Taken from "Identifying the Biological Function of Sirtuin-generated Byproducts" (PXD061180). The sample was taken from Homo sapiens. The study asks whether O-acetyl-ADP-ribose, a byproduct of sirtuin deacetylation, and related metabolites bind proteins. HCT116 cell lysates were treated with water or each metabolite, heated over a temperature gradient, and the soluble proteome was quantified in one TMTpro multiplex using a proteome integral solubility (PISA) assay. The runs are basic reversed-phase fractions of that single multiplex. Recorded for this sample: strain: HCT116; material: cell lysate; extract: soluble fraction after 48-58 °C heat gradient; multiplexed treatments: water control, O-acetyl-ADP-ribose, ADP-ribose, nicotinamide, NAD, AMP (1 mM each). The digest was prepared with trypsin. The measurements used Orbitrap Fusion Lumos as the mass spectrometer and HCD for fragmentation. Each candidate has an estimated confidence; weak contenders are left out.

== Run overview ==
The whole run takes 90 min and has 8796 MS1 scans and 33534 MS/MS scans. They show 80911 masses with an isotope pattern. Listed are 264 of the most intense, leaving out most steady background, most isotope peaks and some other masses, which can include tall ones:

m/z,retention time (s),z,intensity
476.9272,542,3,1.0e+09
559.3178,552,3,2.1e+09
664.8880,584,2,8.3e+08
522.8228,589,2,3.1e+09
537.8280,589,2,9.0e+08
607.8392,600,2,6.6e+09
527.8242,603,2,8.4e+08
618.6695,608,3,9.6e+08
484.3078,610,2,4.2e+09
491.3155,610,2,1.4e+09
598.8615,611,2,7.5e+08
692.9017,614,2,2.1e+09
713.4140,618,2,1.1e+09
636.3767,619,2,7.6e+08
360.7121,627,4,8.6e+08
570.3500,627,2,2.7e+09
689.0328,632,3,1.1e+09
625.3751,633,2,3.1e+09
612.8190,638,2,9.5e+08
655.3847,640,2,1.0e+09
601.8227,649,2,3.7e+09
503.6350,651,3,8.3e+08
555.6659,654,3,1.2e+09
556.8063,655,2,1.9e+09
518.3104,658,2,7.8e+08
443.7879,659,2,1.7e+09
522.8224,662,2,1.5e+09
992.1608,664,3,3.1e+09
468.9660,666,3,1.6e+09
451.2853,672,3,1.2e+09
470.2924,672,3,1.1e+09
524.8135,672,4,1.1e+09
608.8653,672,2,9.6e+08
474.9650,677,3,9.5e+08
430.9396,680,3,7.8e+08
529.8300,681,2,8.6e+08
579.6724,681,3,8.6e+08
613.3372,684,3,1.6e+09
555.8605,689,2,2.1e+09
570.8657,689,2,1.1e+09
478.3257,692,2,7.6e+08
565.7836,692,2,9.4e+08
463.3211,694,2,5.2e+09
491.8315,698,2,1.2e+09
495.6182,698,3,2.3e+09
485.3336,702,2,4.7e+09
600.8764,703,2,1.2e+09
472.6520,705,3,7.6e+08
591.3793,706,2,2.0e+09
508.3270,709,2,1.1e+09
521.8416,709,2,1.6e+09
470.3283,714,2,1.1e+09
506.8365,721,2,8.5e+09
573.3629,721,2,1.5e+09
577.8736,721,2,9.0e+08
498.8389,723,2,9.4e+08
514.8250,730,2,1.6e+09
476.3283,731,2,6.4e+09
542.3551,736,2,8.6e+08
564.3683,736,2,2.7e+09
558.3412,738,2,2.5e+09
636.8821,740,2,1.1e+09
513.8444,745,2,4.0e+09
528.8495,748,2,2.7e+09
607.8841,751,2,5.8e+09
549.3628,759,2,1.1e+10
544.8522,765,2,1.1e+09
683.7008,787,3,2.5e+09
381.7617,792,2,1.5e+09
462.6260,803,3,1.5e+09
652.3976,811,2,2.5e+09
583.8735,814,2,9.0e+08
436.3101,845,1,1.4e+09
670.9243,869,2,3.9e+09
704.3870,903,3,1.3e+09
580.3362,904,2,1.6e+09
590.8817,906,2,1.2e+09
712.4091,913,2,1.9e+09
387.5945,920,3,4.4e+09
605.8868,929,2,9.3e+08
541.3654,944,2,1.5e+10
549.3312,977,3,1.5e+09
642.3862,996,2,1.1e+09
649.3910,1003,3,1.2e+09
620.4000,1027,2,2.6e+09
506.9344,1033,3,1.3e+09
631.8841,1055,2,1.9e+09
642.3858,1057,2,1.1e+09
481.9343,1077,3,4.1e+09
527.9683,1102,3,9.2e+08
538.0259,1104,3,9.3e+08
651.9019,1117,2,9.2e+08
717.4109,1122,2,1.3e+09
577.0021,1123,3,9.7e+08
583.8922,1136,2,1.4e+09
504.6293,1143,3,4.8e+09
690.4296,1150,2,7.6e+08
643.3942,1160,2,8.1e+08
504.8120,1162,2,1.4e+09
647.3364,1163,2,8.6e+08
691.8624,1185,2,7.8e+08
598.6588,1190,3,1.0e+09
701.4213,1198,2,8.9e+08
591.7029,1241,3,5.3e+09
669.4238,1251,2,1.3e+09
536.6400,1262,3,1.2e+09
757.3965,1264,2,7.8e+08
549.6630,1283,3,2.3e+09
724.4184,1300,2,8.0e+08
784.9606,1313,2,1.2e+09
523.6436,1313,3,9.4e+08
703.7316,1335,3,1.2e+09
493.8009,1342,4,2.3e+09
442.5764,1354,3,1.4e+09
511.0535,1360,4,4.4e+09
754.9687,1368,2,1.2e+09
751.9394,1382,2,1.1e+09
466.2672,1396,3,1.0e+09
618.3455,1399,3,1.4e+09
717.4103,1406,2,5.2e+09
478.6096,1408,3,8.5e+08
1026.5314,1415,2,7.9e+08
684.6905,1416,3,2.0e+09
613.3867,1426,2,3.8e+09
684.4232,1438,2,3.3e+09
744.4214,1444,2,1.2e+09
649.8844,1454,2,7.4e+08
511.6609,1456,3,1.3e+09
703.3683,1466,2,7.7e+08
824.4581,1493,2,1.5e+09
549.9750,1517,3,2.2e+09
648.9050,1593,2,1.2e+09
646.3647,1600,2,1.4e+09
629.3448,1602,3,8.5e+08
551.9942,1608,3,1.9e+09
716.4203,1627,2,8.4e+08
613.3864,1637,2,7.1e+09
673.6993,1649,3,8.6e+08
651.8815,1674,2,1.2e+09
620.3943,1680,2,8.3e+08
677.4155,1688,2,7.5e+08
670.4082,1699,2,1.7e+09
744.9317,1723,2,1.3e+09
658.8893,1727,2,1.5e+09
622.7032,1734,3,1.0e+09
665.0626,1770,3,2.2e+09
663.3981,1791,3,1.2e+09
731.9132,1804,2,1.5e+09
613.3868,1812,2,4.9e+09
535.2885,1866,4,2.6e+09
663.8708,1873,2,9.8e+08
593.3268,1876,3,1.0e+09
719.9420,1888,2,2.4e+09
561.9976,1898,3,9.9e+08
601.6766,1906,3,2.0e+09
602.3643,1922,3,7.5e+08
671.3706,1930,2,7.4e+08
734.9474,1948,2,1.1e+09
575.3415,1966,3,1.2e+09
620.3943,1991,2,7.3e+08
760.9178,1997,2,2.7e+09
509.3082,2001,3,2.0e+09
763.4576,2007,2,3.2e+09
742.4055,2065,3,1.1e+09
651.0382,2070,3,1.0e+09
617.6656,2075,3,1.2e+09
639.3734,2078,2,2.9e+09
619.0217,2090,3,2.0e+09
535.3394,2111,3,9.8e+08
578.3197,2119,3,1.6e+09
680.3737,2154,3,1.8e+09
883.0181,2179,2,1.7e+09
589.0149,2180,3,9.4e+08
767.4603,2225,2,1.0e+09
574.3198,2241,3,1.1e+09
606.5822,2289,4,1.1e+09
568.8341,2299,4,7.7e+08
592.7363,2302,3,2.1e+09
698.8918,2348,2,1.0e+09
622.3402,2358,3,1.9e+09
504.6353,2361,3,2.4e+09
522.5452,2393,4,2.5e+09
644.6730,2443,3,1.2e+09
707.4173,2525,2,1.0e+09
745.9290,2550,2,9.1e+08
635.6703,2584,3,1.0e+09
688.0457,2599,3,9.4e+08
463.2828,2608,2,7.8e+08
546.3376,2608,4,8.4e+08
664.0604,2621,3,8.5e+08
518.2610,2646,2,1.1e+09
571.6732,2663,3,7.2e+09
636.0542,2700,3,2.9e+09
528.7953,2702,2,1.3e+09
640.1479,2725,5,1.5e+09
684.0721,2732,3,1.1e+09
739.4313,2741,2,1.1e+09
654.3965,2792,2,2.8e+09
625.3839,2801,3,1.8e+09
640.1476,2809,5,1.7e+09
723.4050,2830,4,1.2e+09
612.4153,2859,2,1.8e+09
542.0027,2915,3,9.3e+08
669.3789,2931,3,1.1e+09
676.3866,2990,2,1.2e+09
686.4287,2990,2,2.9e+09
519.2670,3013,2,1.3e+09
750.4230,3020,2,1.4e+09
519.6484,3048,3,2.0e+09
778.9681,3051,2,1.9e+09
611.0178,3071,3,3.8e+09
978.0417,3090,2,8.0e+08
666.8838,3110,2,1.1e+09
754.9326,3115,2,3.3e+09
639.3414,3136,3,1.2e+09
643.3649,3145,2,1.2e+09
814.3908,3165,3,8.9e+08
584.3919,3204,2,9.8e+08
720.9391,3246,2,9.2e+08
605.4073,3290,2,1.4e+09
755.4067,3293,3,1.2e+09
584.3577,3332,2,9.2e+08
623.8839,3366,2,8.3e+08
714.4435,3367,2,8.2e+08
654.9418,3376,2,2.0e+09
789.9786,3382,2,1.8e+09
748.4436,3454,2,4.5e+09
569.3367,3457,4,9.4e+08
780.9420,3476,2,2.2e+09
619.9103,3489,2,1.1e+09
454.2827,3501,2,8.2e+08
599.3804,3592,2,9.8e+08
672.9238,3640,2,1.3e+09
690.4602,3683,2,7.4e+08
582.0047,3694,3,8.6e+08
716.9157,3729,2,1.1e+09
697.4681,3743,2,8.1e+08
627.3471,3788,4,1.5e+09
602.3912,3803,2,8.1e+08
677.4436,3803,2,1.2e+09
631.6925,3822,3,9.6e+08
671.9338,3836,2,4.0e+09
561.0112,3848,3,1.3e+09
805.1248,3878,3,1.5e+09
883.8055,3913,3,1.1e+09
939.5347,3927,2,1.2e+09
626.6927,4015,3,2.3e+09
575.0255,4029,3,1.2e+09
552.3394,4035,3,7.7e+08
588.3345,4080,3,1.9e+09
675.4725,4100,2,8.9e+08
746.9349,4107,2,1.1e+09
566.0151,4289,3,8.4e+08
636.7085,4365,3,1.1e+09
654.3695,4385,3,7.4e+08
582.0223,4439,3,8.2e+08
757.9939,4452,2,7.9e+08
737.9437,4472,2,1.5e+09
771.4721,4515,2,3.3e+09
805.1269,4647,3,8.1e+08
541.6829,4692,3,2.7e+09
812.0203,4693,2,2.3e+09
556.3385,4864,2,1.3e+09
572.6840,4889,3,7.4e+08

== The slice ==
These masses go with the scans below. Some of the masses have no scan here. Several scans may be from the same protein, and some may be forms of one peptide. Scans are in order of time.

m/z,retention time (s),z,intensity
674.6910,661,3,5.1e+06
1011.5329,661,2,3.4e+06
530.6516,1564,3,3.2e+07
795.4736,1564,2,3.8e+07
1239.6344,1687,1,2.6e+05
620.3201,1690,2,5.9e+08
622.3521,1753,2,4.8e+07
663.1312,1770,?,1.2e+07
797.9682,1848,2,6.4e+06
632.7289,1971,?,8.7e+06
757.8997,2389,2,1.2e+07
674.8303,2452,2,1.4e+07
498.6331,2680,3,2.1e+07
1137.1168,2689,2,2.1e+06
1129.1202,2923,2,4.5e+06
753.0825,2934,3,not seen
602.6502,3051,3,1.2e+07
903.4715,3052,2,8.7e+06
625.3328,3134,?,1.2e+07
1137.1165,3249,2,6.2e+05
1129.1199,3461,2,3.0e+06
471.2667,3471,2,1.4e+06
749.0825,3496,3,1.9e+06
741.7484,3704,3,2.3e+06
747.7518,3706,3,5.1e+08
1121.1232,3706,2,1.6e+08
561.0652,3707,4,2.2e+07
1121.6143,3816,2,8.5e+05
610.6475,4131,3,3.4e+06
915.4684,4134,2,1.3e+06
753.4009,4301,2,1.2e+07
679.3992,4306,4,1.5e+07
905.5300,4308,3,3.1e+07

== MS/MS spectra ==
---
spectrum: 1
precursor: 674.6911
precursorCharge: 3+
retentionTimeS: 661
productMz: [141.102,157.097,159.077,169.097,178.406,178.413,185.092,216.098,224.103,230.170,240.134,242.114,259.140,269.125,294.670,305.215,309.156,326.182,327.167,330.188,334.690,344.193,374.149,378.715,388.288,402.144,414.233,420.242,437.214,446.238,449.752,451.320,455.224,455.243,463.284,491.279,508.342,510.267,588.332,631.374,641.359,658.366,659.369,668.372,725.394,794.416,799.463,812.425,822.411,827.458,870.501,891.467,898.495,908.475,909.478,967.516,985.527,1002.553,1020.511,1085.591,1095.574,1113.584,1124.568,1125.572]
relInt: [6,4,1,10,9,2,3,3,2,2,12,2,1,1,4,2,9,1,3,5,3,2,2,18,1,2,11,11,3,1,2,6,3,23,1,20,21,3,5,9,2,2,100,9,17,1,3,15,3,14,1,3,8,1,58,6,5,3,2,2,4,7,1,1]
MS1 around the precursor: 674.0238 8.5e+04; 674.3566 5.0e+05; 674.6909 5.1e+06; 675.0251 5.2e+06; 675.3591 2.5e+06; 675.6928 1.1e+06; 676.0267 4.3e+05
Matched peaks: y1 +K[TMTpro] at 451.320 | y2 +G at 508.342 | y3 +C[Carbamidomethyl] at 668.372 | y3++ at 334.690 | y4 +G at 725.394 | y5 +S at 812.425 | y6 +P at 909.478 | y6++ at 455.243 | y8 +SQ at 1124.568 | b1 +[TMTpro]-D at 420.242 | b2 +A at 491.279 | b3 +P at 588.332 | b4 +A at 659.369 | b6 +PA at 827.458 | b7 +A at 898.495 | b8 +S at 985.527 | b9 +Q at 1113.584 | y5-H2O at 794.416 | y6-H2O at 891.467 | y6-H2O++ at 446.238 | y7-NH3 at 1020.511 | y7-H2O++ at 510.267 | b4-H2O at 641.359 | b8-H2O at 967.516 | b9-H2O at 1095.574 | a2 at 463.284 | a4 at 631.374 | a6 at 799.463 | a7 at 870.501 | a9 at 1085.591 | AP-CO internal at 141.102 | PS-CO internal at 157.097 | AS internal at 159.077 | AP internal at 169.097 | PS internal at 185.092 | SQ internal at 216.098 | PSG-H2O internal at 224.103 | APA internal at 240.134 | PSG internal at 242.114 | PAAS internal at 327.167 | PSGC[Carbamidomethyl] internal at 402.144 | PAASQ internal at 455.224 | cleaved tag at 305.215 | y8 iso1 at 1125.572
Possible sequences: {"[TMTpro]-DAPAPAASQPSGC[Carbamidomethyl]GK[TMTpro]": "confident"}
Protein: Selenocysteine lyase (SCLY, Q96I15)

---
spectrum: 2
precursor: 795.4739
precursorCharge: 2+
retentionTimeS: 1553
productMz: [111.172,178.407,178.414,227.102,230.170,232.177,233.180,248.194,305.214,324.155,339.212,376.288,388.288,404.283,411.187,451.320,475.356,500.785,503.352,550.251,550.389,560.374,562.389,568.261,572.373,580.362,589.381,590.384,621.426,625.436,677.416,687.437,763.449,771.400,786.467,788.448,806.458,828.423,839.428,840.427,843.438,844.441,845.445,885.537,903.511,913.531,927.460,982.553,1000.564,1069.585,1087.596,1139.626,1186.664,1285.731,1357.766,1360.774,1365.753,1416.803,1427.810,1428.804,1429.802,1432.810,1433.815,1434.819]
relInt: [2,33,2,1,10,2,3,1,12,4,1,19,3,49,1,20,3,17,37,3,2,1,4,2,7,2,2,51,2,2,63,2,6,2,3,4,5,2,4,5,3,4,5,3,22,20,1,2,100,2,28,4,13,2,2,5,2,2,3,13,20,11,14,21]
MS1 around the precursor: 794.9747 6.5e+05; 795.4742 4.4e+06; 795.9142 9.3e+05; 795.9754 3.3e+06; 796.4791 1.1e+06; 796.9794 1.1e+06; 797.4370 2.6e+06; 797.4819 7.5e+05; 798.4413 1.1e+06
Matched peaks: y1 +K[TMTpro] at 451.320 | y2 +E at 580.362 | y3 +P at 677.416 | y4 +E at 806.458 | y5 +P at 903.511 | y6 +P at 1000.564 | y6++ at 500.785 | y7 +S at 1087.596 | y8 +V at 1186.664 | b1 +[TMTpro]-V at 404.283 | b2 +V at 503.352 | b3 +S at 590.384 | b4 +P at 687.437 | b6 +PE at 913.531 | b8 +PE at 1139.626 | y4-H2O at 788.448 | y6-H2O at 982.553 | y7-H2O at 1069.585 | b3-H2O at 572.373 | a1 at 376.288 | a2 at 475.356 | a3 at 562.389 | a6 at 885.537 | precursor-H2O++ at 786.467 | PE internal at 227.102 | PPE internal at 324.155 | SPPE internal at 411.187 | PPEPE internal at 550.251 | cleaved tag at 305.214
Possible sequences: {"[TMTpro]-VVSPPEPEK[TMTpro]": "confident"}
Protein: Cell cycle and apoptosis regulator protein 2 (CCAR2, Q8N163)

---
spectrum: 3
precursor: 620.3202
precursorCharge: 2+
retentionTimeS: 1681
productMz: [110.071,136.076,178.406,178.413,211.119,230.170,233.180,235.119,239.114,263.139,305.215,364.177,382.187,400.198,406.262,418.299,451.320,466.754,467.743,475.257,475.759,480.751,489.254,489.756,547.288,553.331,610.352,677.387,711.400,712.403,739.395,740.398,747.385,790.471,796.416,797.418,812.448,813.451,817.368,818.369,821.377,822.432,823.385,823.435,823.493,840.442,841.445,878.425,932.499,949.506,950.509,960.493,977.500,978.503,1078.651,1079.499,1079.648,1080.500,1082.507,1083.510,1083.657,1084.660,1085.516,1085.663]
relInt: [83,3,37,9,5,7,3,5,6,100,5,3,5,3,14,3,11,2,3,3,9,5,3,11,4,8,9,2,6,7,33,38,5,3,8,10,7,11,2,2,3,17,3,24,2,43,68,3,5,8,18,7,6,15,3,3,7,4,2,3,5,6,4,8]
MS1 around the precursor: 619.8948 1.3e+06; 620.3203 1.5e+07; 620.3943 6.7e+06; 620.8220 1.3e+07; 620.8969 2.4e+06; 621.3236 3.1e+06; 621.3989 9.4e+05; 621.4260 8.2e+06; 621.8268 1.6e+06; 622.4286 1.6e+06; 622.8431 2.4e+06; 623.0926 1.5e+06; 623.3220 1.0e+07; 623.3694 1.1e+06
Matched peaks: y2 +PF at 263.139 | y3 +H at 400.198 | b1 +[TMTpro]-T at 406.262 | b2 +F at 553.331 | b3 +G at 610.352 | b4 +E at 739.395 | b5 +T at 840.442 | b6 +H at 977.500 | b6++ at 489.254 | y3-H2O at 382.187 | b5-H2O at 822.432 | a4 at 711.400 | a5 at 812.448 | a6 at 949.506 | TH-CO internal at 211.119 | HP internal at 235.119 | TH internal at 239.114 | imm. H at 110.071 | cleaved tag at 305.215
Possible sequences: {"[TMTpro]-TFGETHPF": "confident"}
Protein: Leukotriene A-4 hydrolase (LTA4H, P09960)

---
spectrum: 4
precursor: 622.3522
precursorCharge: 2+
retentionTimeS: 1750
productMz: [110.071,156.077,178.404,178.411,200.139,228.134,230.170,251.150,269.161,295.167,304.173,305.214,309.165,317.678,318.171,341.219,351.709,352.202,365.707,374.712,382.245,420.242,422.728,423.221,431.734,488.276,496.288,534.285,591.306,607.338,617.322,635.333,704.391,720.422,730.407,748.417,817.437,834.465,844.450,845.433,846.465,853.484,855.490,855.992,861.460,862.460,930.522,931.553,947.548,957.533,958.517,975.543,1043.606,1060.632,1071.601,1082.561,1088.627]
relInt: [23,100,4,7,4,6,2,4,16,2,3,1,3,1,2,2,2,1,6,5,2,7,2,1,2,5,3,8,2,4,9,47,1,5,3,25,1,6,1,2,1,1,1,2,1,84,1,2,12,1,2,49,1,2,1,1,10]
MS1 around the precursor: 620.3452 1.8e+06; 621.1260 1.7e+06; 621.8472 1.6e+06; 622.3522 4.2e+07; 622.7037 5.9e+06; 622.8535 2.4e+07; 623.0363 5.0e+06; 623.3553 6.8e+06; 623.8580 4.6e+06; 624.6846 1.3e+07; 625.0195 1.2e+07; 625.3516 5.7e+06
Matched peaks: y1 +H at 156.077 | y2 +I at 269.161 | y3 +L at 382.245 | y4 +N at 496.288 | b1 +[TMTpro]-D at 420.242 | b2 +N at 534.285 | b3 +T at 635.333 | b4 +I at 748.417 | b5 +N at 862.460 | b6 +L at 975.543 | b7 +I at 1088.627 | y2-H2O at 251.150 | b3-H2O at 617.322 | b4-H2O at 730.407 | b5-H2O at 844.450 | b5-NH3 at 845.433 | b6-H2O at 957.533 | b6-NH3 at 958.517 | b7-NH3 at 1071.601 | a3 at 607.338 | a4 at 720.422 | a5 at 834.465 | a6 at 947.548 | a7 at 1060.632 | IN-CO internal at 200.139 | IN internal at 228.134 | INL internal at 341.219 | imm. H at 110.071 | cleaved tag at 305.214
Possible sequences: {"[TMTpro]-DNTINLIH": "confident"}
Protein: Actin-related protein 2/3 complex subunit 2 (ARPC2, O15144)

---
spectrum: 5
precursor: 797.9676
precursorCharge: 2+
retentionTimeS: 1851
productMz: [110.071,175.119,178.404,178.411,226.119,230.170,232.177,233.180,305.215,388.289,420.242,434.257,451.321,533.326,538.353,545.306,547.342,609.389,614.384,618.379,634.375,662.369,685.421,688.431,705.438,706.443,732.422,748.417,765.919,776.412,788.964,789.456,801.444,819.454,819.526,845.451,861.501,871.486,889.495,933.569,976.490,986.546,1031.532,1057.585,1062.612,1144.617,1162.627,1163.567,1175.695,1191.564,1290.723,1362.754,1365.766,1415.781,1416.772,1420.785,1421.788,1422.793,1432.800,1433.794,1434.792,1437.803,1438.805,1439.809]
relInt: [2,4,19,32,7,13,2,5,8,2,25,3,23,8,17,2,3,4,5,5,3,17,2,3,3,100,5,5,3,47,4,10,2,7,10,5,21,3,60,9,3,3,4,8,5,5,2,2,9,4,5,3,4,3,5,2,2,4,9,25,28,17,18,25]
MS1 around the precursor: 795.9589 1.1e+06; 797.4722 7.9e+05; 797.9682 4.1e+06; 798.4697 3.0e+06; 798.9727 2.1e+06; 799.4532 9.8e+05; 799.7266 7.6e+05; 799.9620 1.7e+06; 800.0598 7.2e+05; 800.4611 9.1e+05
Matched peaks: y1 +K[TMTpro] at 451.321 | y2 +S at 538.353 | y3 +A at 609.389 | y4 +P at 706.443 | y5 +L at 819.526 | y6 +N at 933.569 | y7 +E at 1062.612 | y8 +L at 1175.695 | b1 +[TMTpro]-D at 420.242 | b2 +L at 533.326 | b3 +E at 662.369 | b4 +N at 776.412 | b5 +L at 889.495 | b6 +P at 986.546 | b7 +A at 1057.585 | b8 +S at 1144.617 | y4-H2O at 688.431 | b5-H2O at 871.486 | a3 at 634.375 | a4 at 748.417 | a5 at 861.501 | precursor-H2O++ at 788.964 | precursor-NH3++ at 789.456 | cleaved tag at 305.215
Possible sequences: {"[TMTpro]-DLENLPASK[TMTpro]": "confident"}
Protein: Actin-related protein 2/3 complex subunit 2 (ARPC2, O15144)

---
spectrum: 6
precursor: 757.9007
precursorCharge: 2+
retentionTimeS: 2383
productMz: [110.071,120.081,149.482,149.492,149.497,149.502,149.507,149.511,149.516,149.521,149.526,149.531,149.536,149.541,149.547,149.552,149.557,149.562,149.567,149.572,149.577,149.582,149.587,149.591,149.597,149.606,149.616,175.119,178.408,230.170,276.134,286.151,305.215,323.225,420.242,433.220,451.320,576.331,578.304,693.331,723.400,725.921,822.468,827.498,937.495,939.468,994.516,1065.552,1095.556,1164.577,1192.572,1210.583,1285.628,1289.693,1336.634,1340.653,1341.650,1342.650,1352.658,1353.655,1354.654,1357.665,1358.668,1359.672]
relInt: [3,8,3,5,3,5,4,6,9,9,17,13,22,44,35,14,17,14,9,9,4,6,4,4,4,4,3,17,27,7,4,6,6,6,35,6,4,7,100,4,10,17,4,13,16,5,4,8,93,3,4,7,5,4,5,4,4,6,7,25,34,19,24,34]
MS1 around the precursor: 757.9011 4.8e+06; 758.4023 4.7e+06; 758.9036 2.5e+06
Matched peaks: y1 +R at 175.119 | y5 at 578.304 | y6 +D at 693.331 | y8 +FV at 939.468 | y10 +GV at 1095.556 | b1 +[TMTpro]-N[Deamidated] at 420.242 | b3 +GV at 576.331 | b4 +F at 723.400 | b5 +V at 822.468 | b6 +D at 937.495 | b7 +G at 994.516 | b8 +A at 1065.552 | y2-NH3 at 286.151 | y3-NH3 at 433.220 | GAF internal at 276.134 | imm. F at 120.081 | cleaved tag at 305.215
Possible sequences: {"[TMTpro]-N[Deamidated]GVFVDGAFQR": "confident"}
Protein: Forkhead box protein K1 (FOXK1, P85037)

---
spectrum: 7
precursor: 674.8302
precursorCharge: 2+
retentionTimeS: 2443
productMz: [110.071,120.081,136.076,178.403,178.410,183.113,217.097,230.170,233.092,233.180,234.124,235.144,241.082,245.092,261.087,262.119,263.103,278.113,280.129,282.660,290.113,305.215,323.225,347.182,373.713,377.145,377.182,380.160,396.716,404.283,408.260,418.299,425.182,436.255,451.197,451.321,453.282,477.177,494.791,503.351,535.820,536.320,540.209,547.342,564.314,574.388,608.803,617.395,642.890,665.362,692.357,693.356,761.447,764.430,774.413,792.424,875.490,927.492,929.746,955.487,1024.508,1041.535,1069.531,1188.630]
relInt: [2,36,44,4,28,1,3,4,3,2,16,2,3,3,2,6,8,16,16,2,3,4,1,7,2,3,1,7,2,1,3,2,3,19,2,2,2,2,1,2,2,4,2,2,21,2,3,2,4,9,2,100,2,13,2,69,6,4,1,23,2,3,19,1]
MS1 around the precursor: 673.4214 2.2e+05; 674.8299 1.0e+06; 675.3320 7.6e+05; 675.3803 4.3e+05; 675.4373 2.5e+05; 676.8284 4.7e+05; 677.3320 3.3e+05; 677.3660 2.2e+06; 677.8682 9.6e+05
Matched peaks: y2 +FN at 280.129 | b1 +[TMTpro]-M at 436.255 | b2 +Q at 564.314 | b3 +E at 693.356 | b4 +V at 792.424 | b5 +Y at 955.487 | b6 +N at 1069.531 | y2-H2O at 262.119 | y2-NH3 at 263.103 | y3-NH3 at 377.145 | y4-NH3 at 540.209 | b4-H2O at 774.413 | a1 at 408.260 | a2 at 536.320 | a3 at 665.362 | a4 at 764.430 | a5 at 927.492 | a6 at 1041.535 | YN internal at 278.113 | VYN internal at 377.182 | YNF internal at 425.182 | imm. F at 120.081 | imm. Y at 136.076 | cleaved tag at 305.215
Possible sequences: {"[TMTpro]-MQEVYNFN": "confident"}
Protein: Leukotriene A-4 hydrolase (LTA4H, P09960)

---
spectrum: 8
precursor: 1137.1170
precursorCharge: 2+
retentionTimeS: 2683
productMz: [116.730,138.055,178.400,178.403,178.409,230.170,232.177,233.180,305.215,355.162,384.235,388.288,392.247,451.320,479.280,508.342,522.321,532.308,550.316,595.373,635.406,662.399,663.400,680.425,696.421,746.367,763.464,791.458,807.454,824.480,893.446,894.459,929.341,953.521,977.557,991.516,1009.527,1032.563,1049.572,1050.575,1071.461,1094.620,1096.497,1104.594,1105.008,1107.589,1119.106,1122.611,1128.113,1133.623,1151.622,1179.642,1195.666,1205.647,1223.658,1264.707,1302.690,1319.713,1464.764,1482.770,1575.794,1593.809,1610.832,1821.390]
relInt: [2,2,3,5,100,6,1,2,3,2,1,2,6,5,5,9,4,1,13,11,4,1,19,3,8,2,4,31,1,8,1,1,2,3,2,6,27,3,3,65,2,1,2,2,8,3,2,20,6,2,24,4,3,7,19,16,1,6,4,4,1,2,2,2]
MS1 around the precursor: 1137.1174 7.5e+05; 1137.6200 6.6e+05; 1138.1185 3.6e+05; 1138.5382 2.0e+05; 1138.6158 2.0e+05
Matched peaks: y1 +K[TMTpro] at 451.320 | y2 +G at 508.342 | y3 +S at 595.373 | y4 +T at 696.421 | y5 +Q at 824.480 | y6 +E at 953.521 | y7 +P at 1050.575 | y8 +T at 1151.622 | y9 +L at 1264.707 | y10 +W[Dioxidation] at 1482.770 | y11 +Q at 1610.832 | b1 +[TMTpro]-S at 392.247 | b2 +S at 479.280 | b3 +A at 550.316 | b4 +L at 663.400 | b5 +Q at 791.458 | b6 +W[Dioxidation] at 1009.527 | b7 +L at 1122.611 | b8 +T at 1223.658 | y5-NH3 at 807.454 | y7-H2O at 1032.563 | y10-H2O at 1464.764 | y11-NH3 at 1593.809 | b3-H2O at 532.308 | b6-H2O at 991.516 | b7-H2O at 1104.594 | b8-H2O at 1205.647 | b9-H2O at 1302.690 | a3 at 522.321 | a4 at 635.406 | a5 at 763.464 | a7 at 1094.620 | a8 at 1195.666 | precursor-H2O++ at 1128.113 | PEQ internal at 355.162 | cleaved tag at 305.215
Possible sequences: {"[TMTpro]-SSALQW[Dioxidation]LTPEQTSGK[TMTpro]": "probable"}
Protein: Leukotriene A-4 hydrolase (LTA4H, P09960)

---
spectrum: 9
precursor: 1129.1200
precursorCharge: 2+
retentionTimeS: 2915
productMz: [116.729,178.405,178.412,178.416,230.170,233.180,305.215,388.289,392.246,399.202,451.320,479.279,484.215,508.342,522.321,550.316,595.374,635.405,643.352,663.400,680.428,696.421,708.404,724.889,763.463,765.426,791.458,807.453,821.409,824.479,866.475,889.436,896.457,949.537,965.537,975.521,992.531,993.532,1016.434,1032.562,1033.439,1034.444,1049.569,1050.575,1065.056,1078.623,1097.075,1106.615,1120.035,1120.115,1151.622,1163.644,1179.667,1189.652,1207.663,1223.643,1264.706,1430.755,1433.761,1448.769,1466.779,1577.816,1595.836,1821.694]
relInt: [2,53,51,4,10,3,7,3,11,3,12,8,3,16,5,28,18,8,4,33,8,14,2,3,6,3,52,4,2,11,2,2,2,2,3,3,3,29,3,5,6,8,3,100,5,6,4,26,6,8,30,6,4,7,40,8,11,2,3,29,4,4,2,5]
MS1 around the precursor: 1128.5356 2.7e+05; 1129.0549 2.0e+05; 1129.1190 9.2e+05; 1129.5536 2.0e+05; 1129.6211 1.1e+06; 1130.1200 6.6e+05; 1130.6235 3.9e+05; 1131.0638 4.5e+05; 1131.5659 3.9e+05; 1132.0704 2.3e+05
Against scan 8, the neutral mass is about 15.99 Da lighter. Shared peaks include scan 8's y1, y2, y3, y4, y5, y7, y8 and y9. Moved by the same mass: that scan's b6 to 993.532, b7 to 1106.615, b8 to 1207.663, y10 to 1466.779.
Matched peaks: y1 +K[TMTpro] at 451.320 | y2 +G at 508.342 | y3 +S at 595.374 | y4 +T at 696.421 | y5 +Q at 824.479 | y7 +PE at 1050.575 | y8 +T at 1151.622 | y9 +L at 1264.706 | y10 +W[Oxidation] at 1466.779 | b1 +[TMTpro]-S at 392.246 | b2 +S at 479.279 | b3 +A at 550.316 | b4 +L at 663.400 | b5 +Q at 791.458 | b6 +W[Oxidation] at 993.532 | b7 +L at 1106.615 | b8 +T at 1207.663 | b10 +PE at 1433.761 | y5-NH3 at 807.453 | y7-H2O at 1032.562 | y10-H2O at 1448.769 | y10-H2O++ at 724.889 | y11-NH3 at 1577.816 | b6-H2O at 975.521 | b8-H2O at 1189.652 | a3 at 522.321 | a4 at 635.405 | a5 at 763.463 | a6 at 965.537 | a7 at 1078.623 | a8 at 1179.667 | precursor-H2O++ at 1120.115 | cleaved tag at 305.215
Possible sequences: {"[TMTpro]-SSALQW[Oxidation]LTPEQTSGK[TMTpro]": "probable"}
Protein: Leukotriene A-4 hydrolase (LTA4H, P09960)

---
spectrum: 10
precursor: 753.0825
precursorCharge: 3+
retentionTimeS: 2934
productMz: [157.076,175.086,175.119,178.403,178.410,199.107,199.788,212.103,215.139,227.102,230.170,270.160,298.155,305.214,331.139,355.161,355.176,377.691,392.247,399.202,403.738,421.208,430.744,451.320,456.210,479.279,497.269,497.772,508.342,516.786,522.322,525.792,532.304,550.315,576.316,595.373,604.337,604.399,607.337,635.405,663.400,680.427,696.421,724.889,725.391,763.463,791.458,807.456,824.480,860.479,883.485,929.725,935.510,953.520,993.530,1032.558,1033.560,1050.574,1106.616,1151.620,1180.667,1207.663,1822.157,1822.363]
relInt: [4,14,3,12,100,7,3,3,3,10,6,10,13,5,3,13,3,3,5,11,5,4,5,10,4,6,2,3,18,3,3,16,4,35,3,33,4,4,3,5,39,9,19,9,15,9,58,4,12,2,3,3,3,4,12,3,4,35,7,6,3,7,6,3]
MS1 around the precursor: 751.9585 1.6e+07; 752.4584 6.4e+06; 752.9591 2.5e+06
Same neutral mass as scan 9, at another charge and at about the same time. The peaks in common include that scan's b8, y1, y2, y3, y4, y5, y7 and y8.
Matched peaks: y1 +K[TMTpro] at 451.320 | y2 +G at 508.342 | y3 +S at 595.373 | y4 +T at 696.421 | y5 +Q at 824.480 | y6 +E at 953.520 | y7 +P at 1050.574 | y7++ at 525.792 | y8 +T at 1151.620 | y8++ at 576.316 | b1 +[TMTpro]-S at 392.247 | b2 +S at 479.279 | b3 +A at 550.315 | b4 +L at 663.400 | b5 +Q at 791.458 | b6 +W[Oxidation] at 993.530 | b7 +L at 1106.616 | b8 +T at 1207.663 | y5-NH3 at 807.456 | y5-H2O++ at 403.738 | y6-H2O at 935.510 | y7-H2O at 1032.558 | y7-H2O++ at 516.786 | y10-H2O++ at 724.889 | b3-H2O at 532.304 | a3 at 522.322 | a4 at 635.405 | a5 at 763.463 | TP internal at 199.107 | LT internal at 215.139 | PE internal at 227.102 | QW[Oxidation] internal at 331.139 | PEQ internal at 355.161 | TPEQ internal at 456.210 | cleaved tag at 305.214 | y10-H2O++ iso1 at 725.391 | y7-H2O iso1 at 1033.560
Possible sequences: {"[TMTpro]-SSALQW[Oxidation]LTPEQTSGK[TMTpro]": "probable"}
Protein: Leukotriene A-4 hydrolase (LTA4H, P09960)

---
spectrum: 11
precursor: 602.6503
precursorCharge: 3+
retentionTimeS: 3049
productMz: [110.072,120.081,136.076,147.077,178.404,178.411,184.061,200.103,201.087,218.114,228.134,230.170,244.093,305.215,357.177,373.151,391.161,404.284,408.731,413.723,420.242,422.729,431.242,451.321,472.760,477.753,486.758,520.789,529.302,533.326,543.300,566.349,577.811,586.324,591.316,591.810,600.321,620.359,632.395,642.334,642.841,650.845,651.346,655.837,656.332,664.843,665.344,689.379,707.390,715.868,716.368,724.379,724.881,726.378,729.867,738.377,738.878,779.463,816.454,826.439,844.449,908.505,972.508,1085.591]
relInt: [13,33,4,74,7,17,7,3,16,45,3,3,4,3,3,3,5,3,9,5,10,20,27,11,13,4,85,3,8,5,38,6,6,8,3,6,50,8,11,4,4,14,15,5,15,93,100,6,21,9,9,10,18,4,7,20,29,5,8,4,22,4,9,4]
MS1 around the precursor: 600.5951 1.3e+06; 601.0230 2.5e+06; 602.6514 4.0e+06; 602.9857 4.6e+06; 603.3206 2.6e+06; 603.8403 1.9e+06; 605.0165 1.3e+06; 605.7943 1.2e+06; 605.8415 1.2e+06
Matched peaks: y1 +Q at 147.077 | y2 +A at 218.114 | b1 +[TMTpro]-D at 420.242 | b2 +L at 533.326 | b3 +S at 620.359 | b4 +S at 707.390 | b5 +H at 844.449 | b5++ at 422.729 | b6 +Q at 972.508 | b6++ at 486.758 | b7 +L at 1085.591 | b7++ at 543.300 | b8++ +N at 600.321 | b9++ +E at 664.843 | b10++ +F at 738.377 | y2-H2O at 200.103 | y2-NH3 at 201.087 | b4-H2O at 689.379 | b5-H2O at 826.439 | b5-H2O++ at 413.723 | b6-H2O++ at 477.753 | b8-H2O++ at 591.316 | b8-NH3++ at 591.810 | b9-H2O++ at 655.837 | b9-NH3++ at 656.332 | b10-NH3++ at 729.867 | a5 at 816.454 | LN internal at 228.134 | NE internal at 244.093 | LNE internal at 357.177 | NEF-H2O internal at 373.151 | NEF internal at 391.161 | imm. H at 110.072 | imm. F at 120.081 | cleaved tag at 305.215 | b9++ iso1 at 665.344 | b10++ iso1 at 738.878
Possible sequences: {"[TMTpro]-DLSSHQLNEFLAQ": "confident"}
Protein: Leukotriene A-4 hydrolase (LTA4H, P09960)

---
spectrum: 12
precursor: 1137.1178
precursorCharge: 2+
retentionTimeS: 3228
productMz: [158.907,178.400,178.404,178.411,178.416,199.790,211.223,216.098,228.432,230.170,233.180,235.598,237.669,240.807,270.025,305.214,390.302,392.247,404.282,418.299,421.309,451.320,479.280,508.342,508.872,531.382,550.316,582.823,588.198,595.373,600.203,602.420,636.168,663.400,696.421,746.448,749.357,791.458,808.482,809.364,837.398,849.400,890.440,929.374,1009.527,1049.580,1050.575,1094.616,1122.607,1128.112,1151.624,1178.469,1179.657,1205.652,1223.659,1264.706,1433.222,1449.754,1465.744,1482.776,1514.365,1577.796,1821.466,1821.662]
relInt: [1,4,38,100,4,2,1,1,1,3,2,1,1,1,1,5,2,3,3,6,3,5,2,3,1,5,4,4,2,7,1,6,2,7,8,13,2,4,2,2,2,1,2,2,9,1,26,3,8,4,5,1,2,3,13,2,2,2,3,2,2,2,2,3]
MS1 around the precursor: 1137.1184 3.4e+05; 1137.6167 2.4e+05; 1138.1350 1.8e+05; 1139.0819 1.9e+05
Same precursor as scan 8, but 9 min later. Shared peaks include scan 8's y1, y2, y3, y4, y7, y8, y9 and y10.
Matched peaks: y1 +K[TMTpro] at 451.320 | y2 +G at 508.342 | y3 +S at 595.373 | y4 +T at 696.421 | y7 +PEQ at 1050.575 | y8 +T at 1151.624 | y9 +L at 1264.706 | y10 +W[Dioxidation] at 1482.776 | b1 +[TMTpro]-S at 392.247 | b2 +S at 479.280 | b3 +A at 550.316 | b4 +L at 663.400 | b5 +Q at 791.458 | b6 +W[Dioxidation] at 1009.527 | b7 +L at 1122.607 | b8 +T at 1223.659 | b10 +PE at 1449.754 | y10-NH3 at 1465.744 | b8-H2O at 1205.652 | a7 at 1094.616 | precursor-H2O++ at 1128.112 | cleaved tag at 305.214
Possible sequences: {"[TMTpro]-SSALQW[Dioxidation]LTPEQTSGK[TMTpro]": "probable"}
Protein: Leukotriene A-4 hydrolase (LTA4H, P09960)

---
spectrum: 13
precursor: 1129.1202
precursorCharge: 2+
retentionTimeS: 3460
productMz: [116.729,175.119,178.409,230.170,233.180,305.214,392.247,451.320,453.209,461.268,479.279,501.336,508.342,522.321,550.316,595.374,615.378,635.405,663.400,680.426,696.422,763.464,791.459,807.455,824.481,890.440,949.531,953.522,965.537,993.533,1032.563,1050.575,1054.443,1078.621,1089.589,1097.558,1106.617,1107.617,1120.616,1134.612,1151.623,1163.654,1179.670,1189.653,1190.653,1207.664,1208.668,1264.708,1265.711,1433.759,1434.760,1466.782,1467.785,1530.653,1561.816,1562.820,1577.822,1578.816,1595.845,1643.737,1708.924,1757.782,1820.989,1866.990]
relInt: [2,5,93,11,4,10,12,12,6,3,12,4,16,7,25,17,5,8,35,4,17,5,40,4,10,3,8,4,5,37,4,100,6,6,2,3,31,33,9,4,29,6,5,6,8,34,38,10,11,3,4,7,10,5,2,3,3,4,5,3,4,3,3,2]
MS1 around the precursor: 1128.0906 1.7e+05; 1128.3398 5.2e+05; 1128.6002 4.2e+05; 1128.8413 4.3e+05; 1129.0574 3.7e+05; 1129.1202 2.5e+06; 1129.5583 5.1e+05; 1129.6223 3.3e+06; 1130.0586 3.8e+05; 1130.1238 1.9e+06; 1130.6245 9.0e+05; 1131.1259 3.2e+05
The same neutral mass as scan 10, at another charge, but 9 min later. Shared peaks include scan 10's y1, y2, y3, y4, y5, y6, y7 and y8.
Matched peaks: y1 +K[TMTpro] at 451.320 | y2 +G at 508.342 | y3 +S at 595.374 | y4 +T at 696.422 | y5 +Q at 824.481 | y6 +E at 953.522 | y7 +P at 1050.575 | y8 +T at 1151.623 | y9 +L at 1264.708 | y10 +W[Oxidation] at 1466.782 | b1 +[TMTpro]-S at 392.247 | b2 +S at 479.279 | b3 +A at 550.316 | b4 +L at 663.400 | b5 +Q at 791.459 | b6 +W[Oxidation] at 993.533 | b7 +L at 1106.617 | b8 +T at 1207.664 | b10 +PE at 1433.759 | b11 +Q at 1561.816 | y5-NH3 at 807.455 | y7-H2O at 1032.563 | y11-NH3 at 1577.822 | b2-H2O at 461.268 | b7-NH3 at 1089.589 | b8-H2O at 1189.653 | a3 at 522.321 | a4 at 635.405 | a5 at 763.464 | a6 at 965.537 | a7 at 1078.621 | a8 at 1179.670 | precursor-NH3++ at 1120.616 | cleaved tag at 305.214 | b7 iso1 at 1107.617 | b8-H2O iso1 at 1190.653 | b8 iso1 at 1208.668 | y9 iso1 at 1265.711 | b10 iso1 at 1434.760 | y10 iso1 at 1467.785 | b11 iso1 at 1562.820 | y11-NH3 iso1 at 1578.816
Possible sequences: {"[TMTpro]-SSALQW[Oxidation]LTPEQTSGK[TMTpro]": "probable"}
Protein: Leukotriene A-4 hydrolase (LTA4H, P09960)

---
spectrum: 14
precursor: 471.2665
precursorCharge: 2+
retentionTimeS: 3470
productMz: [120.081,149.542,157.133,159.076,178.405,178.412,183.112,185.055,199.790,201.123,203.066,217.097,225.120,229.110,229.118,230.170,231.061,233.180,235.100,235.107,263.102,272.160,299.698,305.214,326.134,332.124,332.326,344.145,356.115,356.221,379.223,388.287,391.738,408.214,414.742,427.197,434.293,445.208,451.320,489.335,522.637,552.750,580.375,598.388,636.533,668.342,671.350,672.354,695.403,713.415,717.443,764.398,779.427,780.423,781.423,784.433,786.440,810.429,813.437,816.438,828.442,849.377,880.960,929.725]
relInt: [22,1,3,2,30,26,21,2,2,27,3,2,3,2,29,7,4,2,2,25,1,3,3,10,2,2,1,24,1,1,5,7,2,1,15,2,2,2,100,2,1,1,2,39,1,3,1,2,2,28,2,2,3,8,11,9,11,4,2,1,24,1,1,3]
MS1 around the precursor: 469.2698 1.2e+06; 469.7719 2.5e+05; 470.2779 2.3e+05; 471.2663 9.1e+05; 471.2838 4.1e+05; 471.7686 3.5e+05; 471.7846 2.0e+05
Matched peaks: no assignments
Possible sequences: no reliable match

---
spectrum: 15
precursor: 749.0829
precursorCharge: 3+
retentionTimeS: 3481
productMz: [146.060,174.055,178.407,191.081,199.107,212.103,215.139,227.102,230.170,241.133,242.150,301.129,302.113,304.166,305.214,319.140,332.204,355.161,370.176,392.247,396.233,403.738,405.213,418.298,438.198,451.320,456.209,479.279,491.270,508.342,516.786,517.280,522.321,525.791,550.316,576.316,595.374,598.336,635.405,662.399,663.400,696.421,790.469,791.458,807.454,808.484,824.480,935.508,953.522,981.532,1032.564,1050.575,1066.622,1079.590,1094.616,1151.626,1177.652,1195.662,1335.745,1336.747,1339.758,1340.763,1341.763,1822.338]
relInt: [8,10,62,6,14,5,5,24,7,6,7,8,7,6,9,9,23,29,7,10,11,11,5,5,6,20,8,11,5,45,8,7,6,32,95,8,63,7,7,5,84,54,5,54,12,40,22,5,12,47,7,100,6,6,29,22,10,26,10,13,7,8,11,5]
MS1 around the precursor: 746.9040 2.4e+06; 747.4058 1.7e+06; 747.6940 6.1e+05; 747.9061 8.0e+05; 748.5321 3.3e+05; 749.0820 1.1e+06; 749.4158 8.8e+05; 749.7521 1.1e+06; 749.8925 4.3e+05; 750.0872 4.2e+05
Relative to scan 9, this peptide measures about 12.00 Da lighter. Shared peaks include scan 9's b5, y1, y2, y3, y4, y5, y7 and y8. Moved by the same mass: that scan's b6 to 981.532, b7 to 1094.616, b8 to 1195.662.
Matched peaks: y1 +K[TMTpro] at 451.320 | y2 +G at 508.342 | y3 +S at 595.374 | y4 +T at 696.421 | y5 +Q at 824.480 | y6 +E at 953.522 | y7 +P at 1050.575 | y7++ at 525.791 | y8 +T at 1151.626 | y8++ at 576.316 | b1 +[TMTpro]-S at 392.247 | b2 +S at 479.279 | b3 +A at 550.316 | b4 +L at 663.400 | b5 +Q at 791.458 | b6 +W[Trp->Kynurenin] at 981.532 | b7 +L at 1094.616 | b8 +T at 1195.662 | y5-NH3 at 807.454 | y5-H2O++ at 403.738 | y6-H2O at 935.508 | y7-H2O at 1032.564 | y7-H2O++ at 516.786 | y7-NH3++ at 517.280 | b8-H2O at 1177.652 | a3 at 522.321 | a4 at 635.405 | a7 at 1066.622 | TP internal at 199.107 | LT internal at 215.139 | PE internal at 227.102 | LQ internal at 242.150 | W[Trp->Kynurenin]L internal at 304.166 | QW[Trp->Kynurenin] internal at 319.140 | PEQ internal at 355.161 | W[Trp->Kynurenin]LT internal at 405.213 | TPEQ internal at 456.209 | cleaved tag at 305.214
Possible sequences: {"[TMTpro]-SSALQW[Trp->Kynurenin]LTPEQTSGK[TMTpro]": "probable"}
Protein: Leukotriene A-4 hydrolase (LTA4H, P09960)

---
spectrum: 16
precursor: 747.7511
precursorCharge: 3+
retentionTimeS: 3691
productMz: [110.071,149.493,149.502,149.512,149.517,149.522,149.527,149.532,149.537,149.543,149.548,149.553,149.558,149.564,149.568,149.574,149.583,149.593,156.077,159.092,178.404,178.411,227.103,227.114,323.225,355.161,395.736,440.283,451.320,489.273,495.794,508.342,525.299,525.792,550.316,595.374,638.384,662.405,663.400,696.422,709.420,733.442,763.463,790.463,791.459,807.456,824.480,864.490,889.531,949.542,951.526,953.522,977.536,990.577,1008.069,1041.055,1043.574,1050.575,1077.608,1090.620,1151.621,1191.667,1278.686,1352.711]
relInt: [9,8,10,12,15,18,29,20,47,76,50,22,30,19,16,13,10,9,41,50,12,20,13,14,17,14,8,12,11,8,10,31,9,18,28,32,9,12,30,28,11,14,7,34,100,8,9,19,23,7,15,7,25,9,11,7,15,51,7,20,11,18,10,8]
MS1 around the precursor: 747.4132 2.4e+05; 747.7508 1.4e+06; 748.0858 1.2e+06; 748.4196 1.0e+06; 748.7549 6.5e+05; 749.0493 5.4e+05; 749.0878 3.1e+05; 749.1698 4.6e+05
Against scan 15, the neutral mass is about 4.00 Da lighter. Shared peaks include that scan's y2, y3, y4, y5, y6, y7, y7++ and y8. Shifted by that mass: that scan's b6 to 977.536, b7 to 1090.620, b8 to 1191.667.
Matched peaks: y1 +K[TMTpro] at 451.320 | y2 +G at 508.342 | y3 +S at 595.374 | y4 +T at 696.422 | y5 +Q at 824.480 | y6 +E at 953.522 | y7 +P at 1050.575 | y7++ at 525.792 | y8 +T at 1151.621 | b3 +[TMTpro]-SSA at 550.316 | b4 +L at 663.400 | b5 +Q at 791.459 | b6 +W at 977.536 | b7 +L at 1090.620 | b8 +T at 1191.667 | y5-NH3 at 807.456 | a5 at 763.463 | a6 at 949.542 | PEQ internal at 355.161 | imm. W at 159.092
Possible sequences: {"[TMTpro]-SSALQWLTPEQTSGK[TMTpro]": "confident"}
Protein: Leukotriene A-4 hydrolase (LTA4H, P09960)

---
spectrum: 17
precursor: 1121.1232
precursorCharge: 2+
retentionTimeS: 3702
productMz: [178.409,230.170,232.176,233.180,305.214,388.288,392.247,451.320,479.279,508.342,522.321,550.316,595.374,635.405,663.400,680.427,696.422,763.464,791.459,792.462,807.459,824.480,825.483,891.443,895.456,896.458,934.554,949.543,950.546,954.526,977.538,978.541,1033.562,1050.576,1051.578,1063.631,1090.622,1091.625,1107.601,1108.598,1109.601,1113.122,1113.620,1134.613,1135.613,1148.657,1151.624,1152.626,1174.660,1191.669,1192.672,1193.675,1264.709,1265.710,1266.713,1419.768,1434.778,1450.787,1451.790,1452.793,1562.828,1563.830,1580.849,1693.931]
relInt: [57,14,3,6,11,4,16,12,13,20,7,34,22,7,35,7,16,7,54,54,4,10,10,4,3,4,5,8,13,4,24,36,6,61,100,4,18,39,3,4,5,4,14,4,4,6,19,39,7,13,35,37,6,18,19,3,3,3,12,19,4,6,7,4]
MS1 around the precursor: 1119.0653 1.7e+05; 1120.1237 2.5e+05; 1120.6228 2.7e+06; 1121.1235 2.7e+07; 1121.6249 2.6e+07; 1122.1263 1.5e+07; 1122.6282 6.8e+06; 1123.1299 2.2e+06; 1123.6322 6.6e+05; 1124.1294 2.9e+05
Same neutral mass as scan 16, at another charge and at about the same time. Recurring here: that scan's b8, y1, y2, y3, y4, y5, y7 and y8.
Matched peaks: y1 +K[TMTpro] at 451.320 | y2 +G at 508.342 | y3 +S at 595.374 | y4 +T at 696.422 | y5 +Q at 824.480 | y7 +PE at 1050.576 | y8 +T at 1151.624 | y9 +L at 1264.709 | y10 +W at 1450.787 | b1 +[TMTpro]-S at 392.247 | b2 +S at 479.279 | b3 +A at 550.316 | b4 +L at 663.400 | b5 +Q at 791.459 | b6 +W at 977.538 | b7 +L at 1090.622 | b8 +T at 1191.669 | y5-NH3 at 807.459 | a3 at 522.321 | a4 at 635.405 | a5 at 763.464 | a6 at 949.543 | cleaved tag at 305.214 | b5 iso1 at 792.462 | y5 iso1 at 825.483
Possible sequences: {"[TMTpro]-SSALQWLTPEQTSGK[TMTpro]": "confident"}
Protein: Leukotriene A-4 hydrolase (LTA4H, P09960)

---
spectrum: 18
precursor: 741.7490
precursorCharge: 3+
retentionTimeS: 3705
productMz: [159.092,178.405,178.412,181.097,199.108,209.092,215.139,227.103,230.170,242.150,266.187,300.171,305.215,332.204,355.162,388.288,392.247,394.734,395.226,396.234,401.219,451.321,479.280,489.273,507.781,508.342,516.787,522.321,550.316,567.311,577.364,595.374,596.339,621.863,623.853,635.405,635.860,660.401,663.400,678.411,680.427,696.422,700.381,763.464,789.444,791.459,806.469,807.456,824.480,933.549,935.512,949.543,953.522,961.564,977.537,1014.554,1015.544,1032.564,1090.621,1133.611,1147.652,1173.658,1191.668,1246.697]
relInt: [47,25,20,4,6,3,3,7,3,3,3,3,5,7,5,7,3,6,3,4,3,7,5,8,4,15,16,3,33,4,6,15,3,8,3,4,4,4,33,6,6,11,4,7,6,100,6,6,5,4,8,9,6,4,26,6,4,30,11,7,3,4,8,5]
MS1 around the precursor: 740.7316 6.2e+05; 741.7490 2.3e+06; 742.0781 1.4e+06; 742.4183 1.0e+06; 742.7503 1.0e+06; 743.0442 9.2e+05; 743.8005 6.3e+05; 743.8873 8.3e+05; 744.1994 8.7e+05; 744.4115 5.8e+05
Matched peaks: no assignments
Possible sequences: no peptide assigned

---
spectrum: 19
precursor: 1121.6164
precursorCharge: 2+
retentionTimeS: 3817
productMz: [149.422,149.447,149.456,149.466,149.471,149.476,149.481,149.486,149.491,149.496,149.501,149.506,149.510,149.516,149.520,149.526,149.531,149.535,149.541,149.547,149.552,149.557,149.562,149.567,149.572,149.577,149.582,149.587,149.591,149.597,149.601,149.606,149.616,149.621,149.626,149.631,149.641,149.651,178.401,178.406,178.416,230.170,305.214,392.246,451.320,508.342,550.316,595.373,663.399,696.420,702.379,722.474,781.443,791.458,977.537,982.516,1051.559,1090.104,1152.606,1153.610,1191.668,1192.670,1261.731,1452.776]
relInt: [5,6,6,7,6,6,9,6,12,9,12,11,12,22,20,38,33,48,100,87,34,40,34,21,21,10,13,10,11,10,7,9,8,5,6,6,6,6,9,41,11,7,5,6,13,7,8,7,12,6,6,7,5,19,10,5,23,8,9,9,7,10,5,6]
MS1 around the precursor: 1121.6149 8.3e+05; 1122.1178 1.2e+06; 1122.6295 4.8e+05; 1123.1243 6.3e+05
Compared with scan 17, this peptide measures about 0.99 Da heavier. The peaks in common include scan 17's b4, b5, b6, b8, y1, y2, y3 and y4. Shifted by that mass: scan 17's y7 to 1051.559, y8 to 1152.606.
Matched peaks: y1 +K[TMTpro] at 451.320 | y2 +G at 508.342 | y3 +S at 595.373 | y4 +T at 696.420 | y7 +PEQ[Deamidated] at 1051.559 | y8 +T at 1152.606 | b1 +[TMTpro]-S at 392.246 | b3 +SA at 550.316 | b4 +L at 663.399 | b5 +Q at 791.458 | b6 +W at 977.537 | b8 +LT at 1191.668 | cleaved tag at 305.214 | y8 iso1 at 1153.610
Possible sequences: {"[TMTpro]-SSALQWLTPEQ[Deamidated]TSGK[TMTpro]": "probable"}
Protein: Leukotriene A-4 hydrolase (LTA4H, P09960)

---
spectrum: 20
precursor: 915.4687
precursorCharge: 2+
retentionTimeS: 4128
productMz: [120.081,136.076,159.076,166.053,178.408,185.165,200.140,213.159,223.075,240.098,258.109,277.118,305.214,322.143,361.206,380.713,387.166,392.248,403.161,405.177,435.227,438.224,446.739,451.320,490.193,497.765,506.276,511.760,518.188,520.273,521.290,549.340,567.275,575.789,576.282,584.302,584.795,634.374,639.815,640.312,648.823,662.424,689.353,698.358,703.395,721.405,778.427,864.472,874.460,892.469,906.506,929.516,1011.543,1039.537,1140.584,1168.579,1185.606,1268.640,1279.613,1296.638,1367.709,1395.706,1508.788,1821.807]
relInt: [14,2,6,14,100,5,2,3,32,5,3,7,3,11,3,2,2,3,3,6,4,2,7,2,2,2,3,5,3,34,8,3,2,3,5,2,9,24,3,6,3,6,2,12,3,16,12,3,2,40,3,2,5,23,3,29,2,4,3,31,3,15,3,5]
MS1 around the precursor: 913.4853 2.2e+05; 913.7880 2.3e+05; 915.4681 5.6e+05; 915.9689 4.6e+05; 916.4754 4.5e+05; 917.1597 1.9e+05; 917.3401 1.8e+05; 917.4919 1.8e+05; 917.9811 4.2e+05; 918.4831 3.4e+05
Matched peaks: y1 +M[Oxidation] at 166.053 | y2 +G at 223.075 | y3 +V at 322.143 | y4 +I at 435.227 | b1 +[TMTpro]-S at 392.248 | b2 +E at 521.290 | b3 +L at 634.374 | b4 +S at 721.405 | b5 +G at 778.427 | b6 +N at 892.469 | b7 +F at 1039.537 | b8 +E at 1168.579 | b9 +Q at 1296.638 | b10 +V at 1395.706 | b11 +I at 1508.788 | y2-CH4SO at 159.076 | b4-H2O at 703.395 | b6-H2O at 874.460 | b9-NH3 at 1279.613 | a6 at 864.472 | a7 at 1011.543 | a8 at 1140.584 | a9 at 1268.640 | a10 at 1367.709 | VI-CO internal at 185.165 | VI internal at 213.159 | EQ-H2O internal at 240.098 | EQ internal at 258.109 | FE internal at 277.118 | FEQ-H2O internal at 387.166 | FEQ internal at 405.177 | imm. F at 120.081 | cleaved tag at 305.214
Possible sequences: {"[TMTpro]-SELSGNFEQVIVGM[Oxidation]": "confident"}
Protein: Annexin A4 (ANXA4, P09525)

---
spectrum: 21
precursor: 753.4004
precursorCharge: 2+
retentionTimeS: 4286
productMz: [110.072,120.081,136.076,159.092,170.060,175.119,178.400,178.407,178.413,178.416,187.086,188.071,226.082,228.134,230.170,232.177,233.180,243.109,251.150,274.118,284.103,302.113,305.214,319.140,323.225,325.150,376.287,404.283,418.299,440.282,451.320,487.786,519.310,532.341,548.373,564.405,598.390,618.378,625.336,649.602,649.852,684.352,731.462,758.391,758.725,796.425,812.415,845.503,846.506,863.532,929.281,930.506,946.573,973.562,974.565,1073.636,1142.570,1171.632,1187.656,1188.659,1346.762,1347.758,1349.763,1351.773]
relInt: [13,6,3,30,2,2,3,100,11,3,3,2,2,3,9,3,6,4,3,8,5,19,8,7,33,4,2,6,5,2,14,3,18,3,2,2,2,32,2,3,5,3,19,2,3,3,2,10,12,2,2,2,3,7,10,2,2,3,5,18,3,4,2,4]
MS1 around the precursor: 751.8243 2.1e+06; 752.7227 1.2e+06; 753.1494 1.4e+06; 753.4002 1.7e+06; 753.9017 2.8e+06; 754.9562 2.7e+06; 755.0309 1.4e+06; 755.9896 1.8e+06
Matched peaks: y2 +WN at 319.140 | b1 +[TMTpro]-V at 404.283 | b2 +D at 519.310 | b3 +V at 618.378 | b4 +L at 731.462 | b5 +N at 845.503 | b6 +Q at 973.562 | b8 +VD at 1187.656 | y2-NH3 at 302.113 | a1 at 376.287 | imm. W at 159.092 | cleaved tag at 305.214
Possible sequences: {"[TMTpro]-VDVLNQVDWN": "confident"}
Protein: Leukotriene A-4 hydrolase (LTA4H, P09960)

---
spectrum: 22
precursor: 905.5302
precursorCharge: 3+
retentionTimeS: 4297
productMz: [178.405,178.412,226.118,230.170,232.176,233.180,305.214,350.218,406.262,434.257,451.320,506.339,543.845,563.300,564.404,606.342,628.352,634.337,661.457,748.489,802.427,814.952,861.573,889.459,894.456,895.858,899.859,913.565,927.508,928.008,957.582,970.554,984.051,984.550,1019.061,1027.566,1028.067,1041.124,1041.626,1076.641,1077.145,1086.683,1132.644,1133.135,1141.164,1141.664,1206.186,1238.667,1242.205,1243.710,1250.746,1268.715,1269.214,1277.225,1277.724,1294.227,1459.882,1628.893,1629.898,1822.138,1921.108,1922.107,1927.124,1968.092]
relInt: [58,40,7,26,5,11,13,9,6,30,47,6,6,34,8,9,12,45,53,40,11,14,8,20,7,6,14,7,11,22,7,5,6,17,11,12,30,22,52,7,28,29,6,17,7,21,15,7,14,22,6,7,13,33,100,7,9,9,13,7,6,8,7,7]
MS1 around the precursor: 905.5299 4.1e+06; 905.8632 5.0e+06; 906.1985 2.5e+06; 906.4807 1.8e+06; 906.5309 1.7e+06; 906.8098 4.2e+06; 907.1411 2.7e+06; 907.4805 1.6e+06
Matched peaks: y1 +K[TMTpro] at 451.320 | y2 +L at 564.404 | y3 +P at 661.457 | y4 +S at 748.489 | y5 +I at 861.573 | y7 +PQ at 1086.683 | y7++ at 543.845 | y10 +PLY at 1459.882 | y13++ +PLR at 913.565 | y16++ +PAS at 1041.124 | y17++ +A at 1076.641 | y18++ +E at 1141.164 | b1 +[TMTpro]-E at 434.257 | b2 +E at 563.300 | b3 +A at 634.337 | b5 +PA at 802.427 | b6 +S at 889.459 | b9++ +PLR at 628.352 | b12 +PLY at 1628.893 | b12++ at 814.952 | b14++ +PQ at 927.508 | b15++ +I at 984.051 | b16++ +S at 1027.566 | b18++ +PL at 1132.644 | b9-NH3 at 1238.667 | b16-NH3++ at 1019.061 | a1 at 406.262 | a3 at 606.342 | precursor-NH3+++ at 899.859 | PQ internal at 226.118 | cleaved tag at 305.214 | b14++ iso1 at 928.008 | b16++ iso1 at 1028.067 | y16++ iso1 at 1041.626 | b12 iso1 at 1629.898
Possible sequences: {"[TMTpro]-EEAPASPLRPLYPQISPLK[TMTpro]": "confident"}
Protein: Forkhead box protein K1 (FOXK1, P85037)

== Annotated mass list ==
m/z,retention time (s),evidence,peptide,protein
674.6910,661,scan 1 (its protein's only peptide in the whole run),[TMTpro]-DAPAPAASQPSGC[Carbamidomethyl]GK[TMTpro],SCLY (rests on one peptide)
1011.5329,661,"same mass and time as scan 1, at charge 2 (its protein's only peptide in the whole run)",[TMTpro]-DAPAPAASQPSGC[Carbamidomethyl]GK[TMTpro],SCLY (rests on one peptide)
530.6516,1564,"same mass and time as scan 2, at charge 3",[TMTpro]-VVSPPEPEK[TMTpro],CCAR2
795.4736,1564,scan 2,[TMTpro]-VVSPPEPEK[TMTpro],CCAR2
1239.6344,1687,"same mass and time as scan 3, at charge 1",[TMTpro]-TFGETHPF,LTA4H
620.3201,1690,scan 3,[TMTpro]-TFGETHPF,LTA4H
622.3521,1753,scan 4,[TMTpro]-DNTINLIH,ARPC2
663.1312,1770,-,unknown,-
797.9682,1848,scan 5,[TMTpro]-DLENLPASK[TMTpro],ARPC2
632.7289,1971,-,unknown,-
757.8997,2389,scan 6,[TMTpro]-N[Deamidated]GVFVDGAFQR,FOXK1
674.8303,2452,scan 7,[TMTpro]-MQEVYNFN,LTA4H
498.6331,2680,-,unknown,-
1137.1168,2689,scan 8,[TMTpro]-SSALQW[Dioxidation]LTPEQTSGK[TMTpro],LTA4H
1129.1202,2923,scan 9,[TMTpro]-SSALQW[Oxidation]LTPEQTSGK[TMTpro],LTA4H
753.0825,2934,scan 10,[TMTpro]-SSALQW[Oxidation]LTPEQTSGK[TMTpro],LTA4H
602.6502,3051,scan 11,[TMTpro]-DLSSHQLNEFLAQ,LTA4H
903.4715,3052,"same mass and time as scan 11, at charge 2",[TMTpro]-DLSSHQLNEFLAQ,LTA4H
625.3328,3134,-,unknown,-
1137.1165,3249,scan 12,[TMTpro]-SSALQW[Dioxidation]LTPEQTSGK[TMTpro],LTA4H
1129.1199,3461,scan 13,[TMTpro]-SSALQW[Oxidation]LTPEQTSGK[TMTpro],LTA4H
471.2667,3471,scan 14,unknown,-
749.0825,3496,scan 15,[TMTpro]-SSALQW[Trp->Kynurenin]LTPEQTSGK[TMTpro],LTA4H
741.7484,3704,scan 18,unknown,-
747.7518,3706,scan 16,[TMTpro]-SSALQWLTPEQTSGK[TMTpro],LTA4H
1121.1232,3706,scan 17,[TMTpro]-SSALQWLTPEQTSGK[TMTpro],LTA4H
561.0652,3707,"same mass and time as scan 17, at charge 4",[TMTpro]-SSALQWLTPEQTSGK[TMTpro],LTA4H
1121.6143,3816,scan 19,[TMTpro]-SSALQWLTPEQ[Deamidated]TSGK[TMTpro],LTA4H
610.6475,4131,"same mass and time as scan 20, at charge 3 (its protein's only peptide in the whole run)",[TMTpro]-SELSGNFEQVIVGM[Oxidation],ANXA4 (rests on one peptide)
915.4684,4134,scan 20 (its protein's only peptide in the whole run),[TMTpro]-SELSGNFEQVIVGM[Oxidation],ANXA4 (rests on one peptide)
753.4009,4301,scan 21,[TMTpro]-VDVLNQVDWN,LTA4H
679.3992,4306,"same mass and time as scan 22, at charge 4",[TMTpro]-EEAPASPLRPLYPQISPLK[TMTpro],FOXK1
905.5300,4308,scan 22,[TMTpro]-EEAPASPLRPLYPQISPLK[TMTpro],FOXK1

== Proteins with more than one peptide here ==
- Scans 3, 7, 8, 9, 10, 11, 12, 13, 15, 16, 17, 19 and 21: 5 peptides of Leukotriene A-4 hydrolase (LTA4H, P09960). These scans cover residues 113-127, 356-363, 437-446, 494-506 and 521-528 of its 611 residues.
- Scans 4 and 5: 2 peptides of Actin-related protein 2/3 complex subunit 2 (ARPC2, O15144). These scans cover residues 98-106 and 238-245 of its 300 residues.
- Scans 6 and 22: 2 peptides of Forkhead box protein K1 (FOXK1, P85037). These scans cover residues 166-176 and 208-226 of its 733 residues.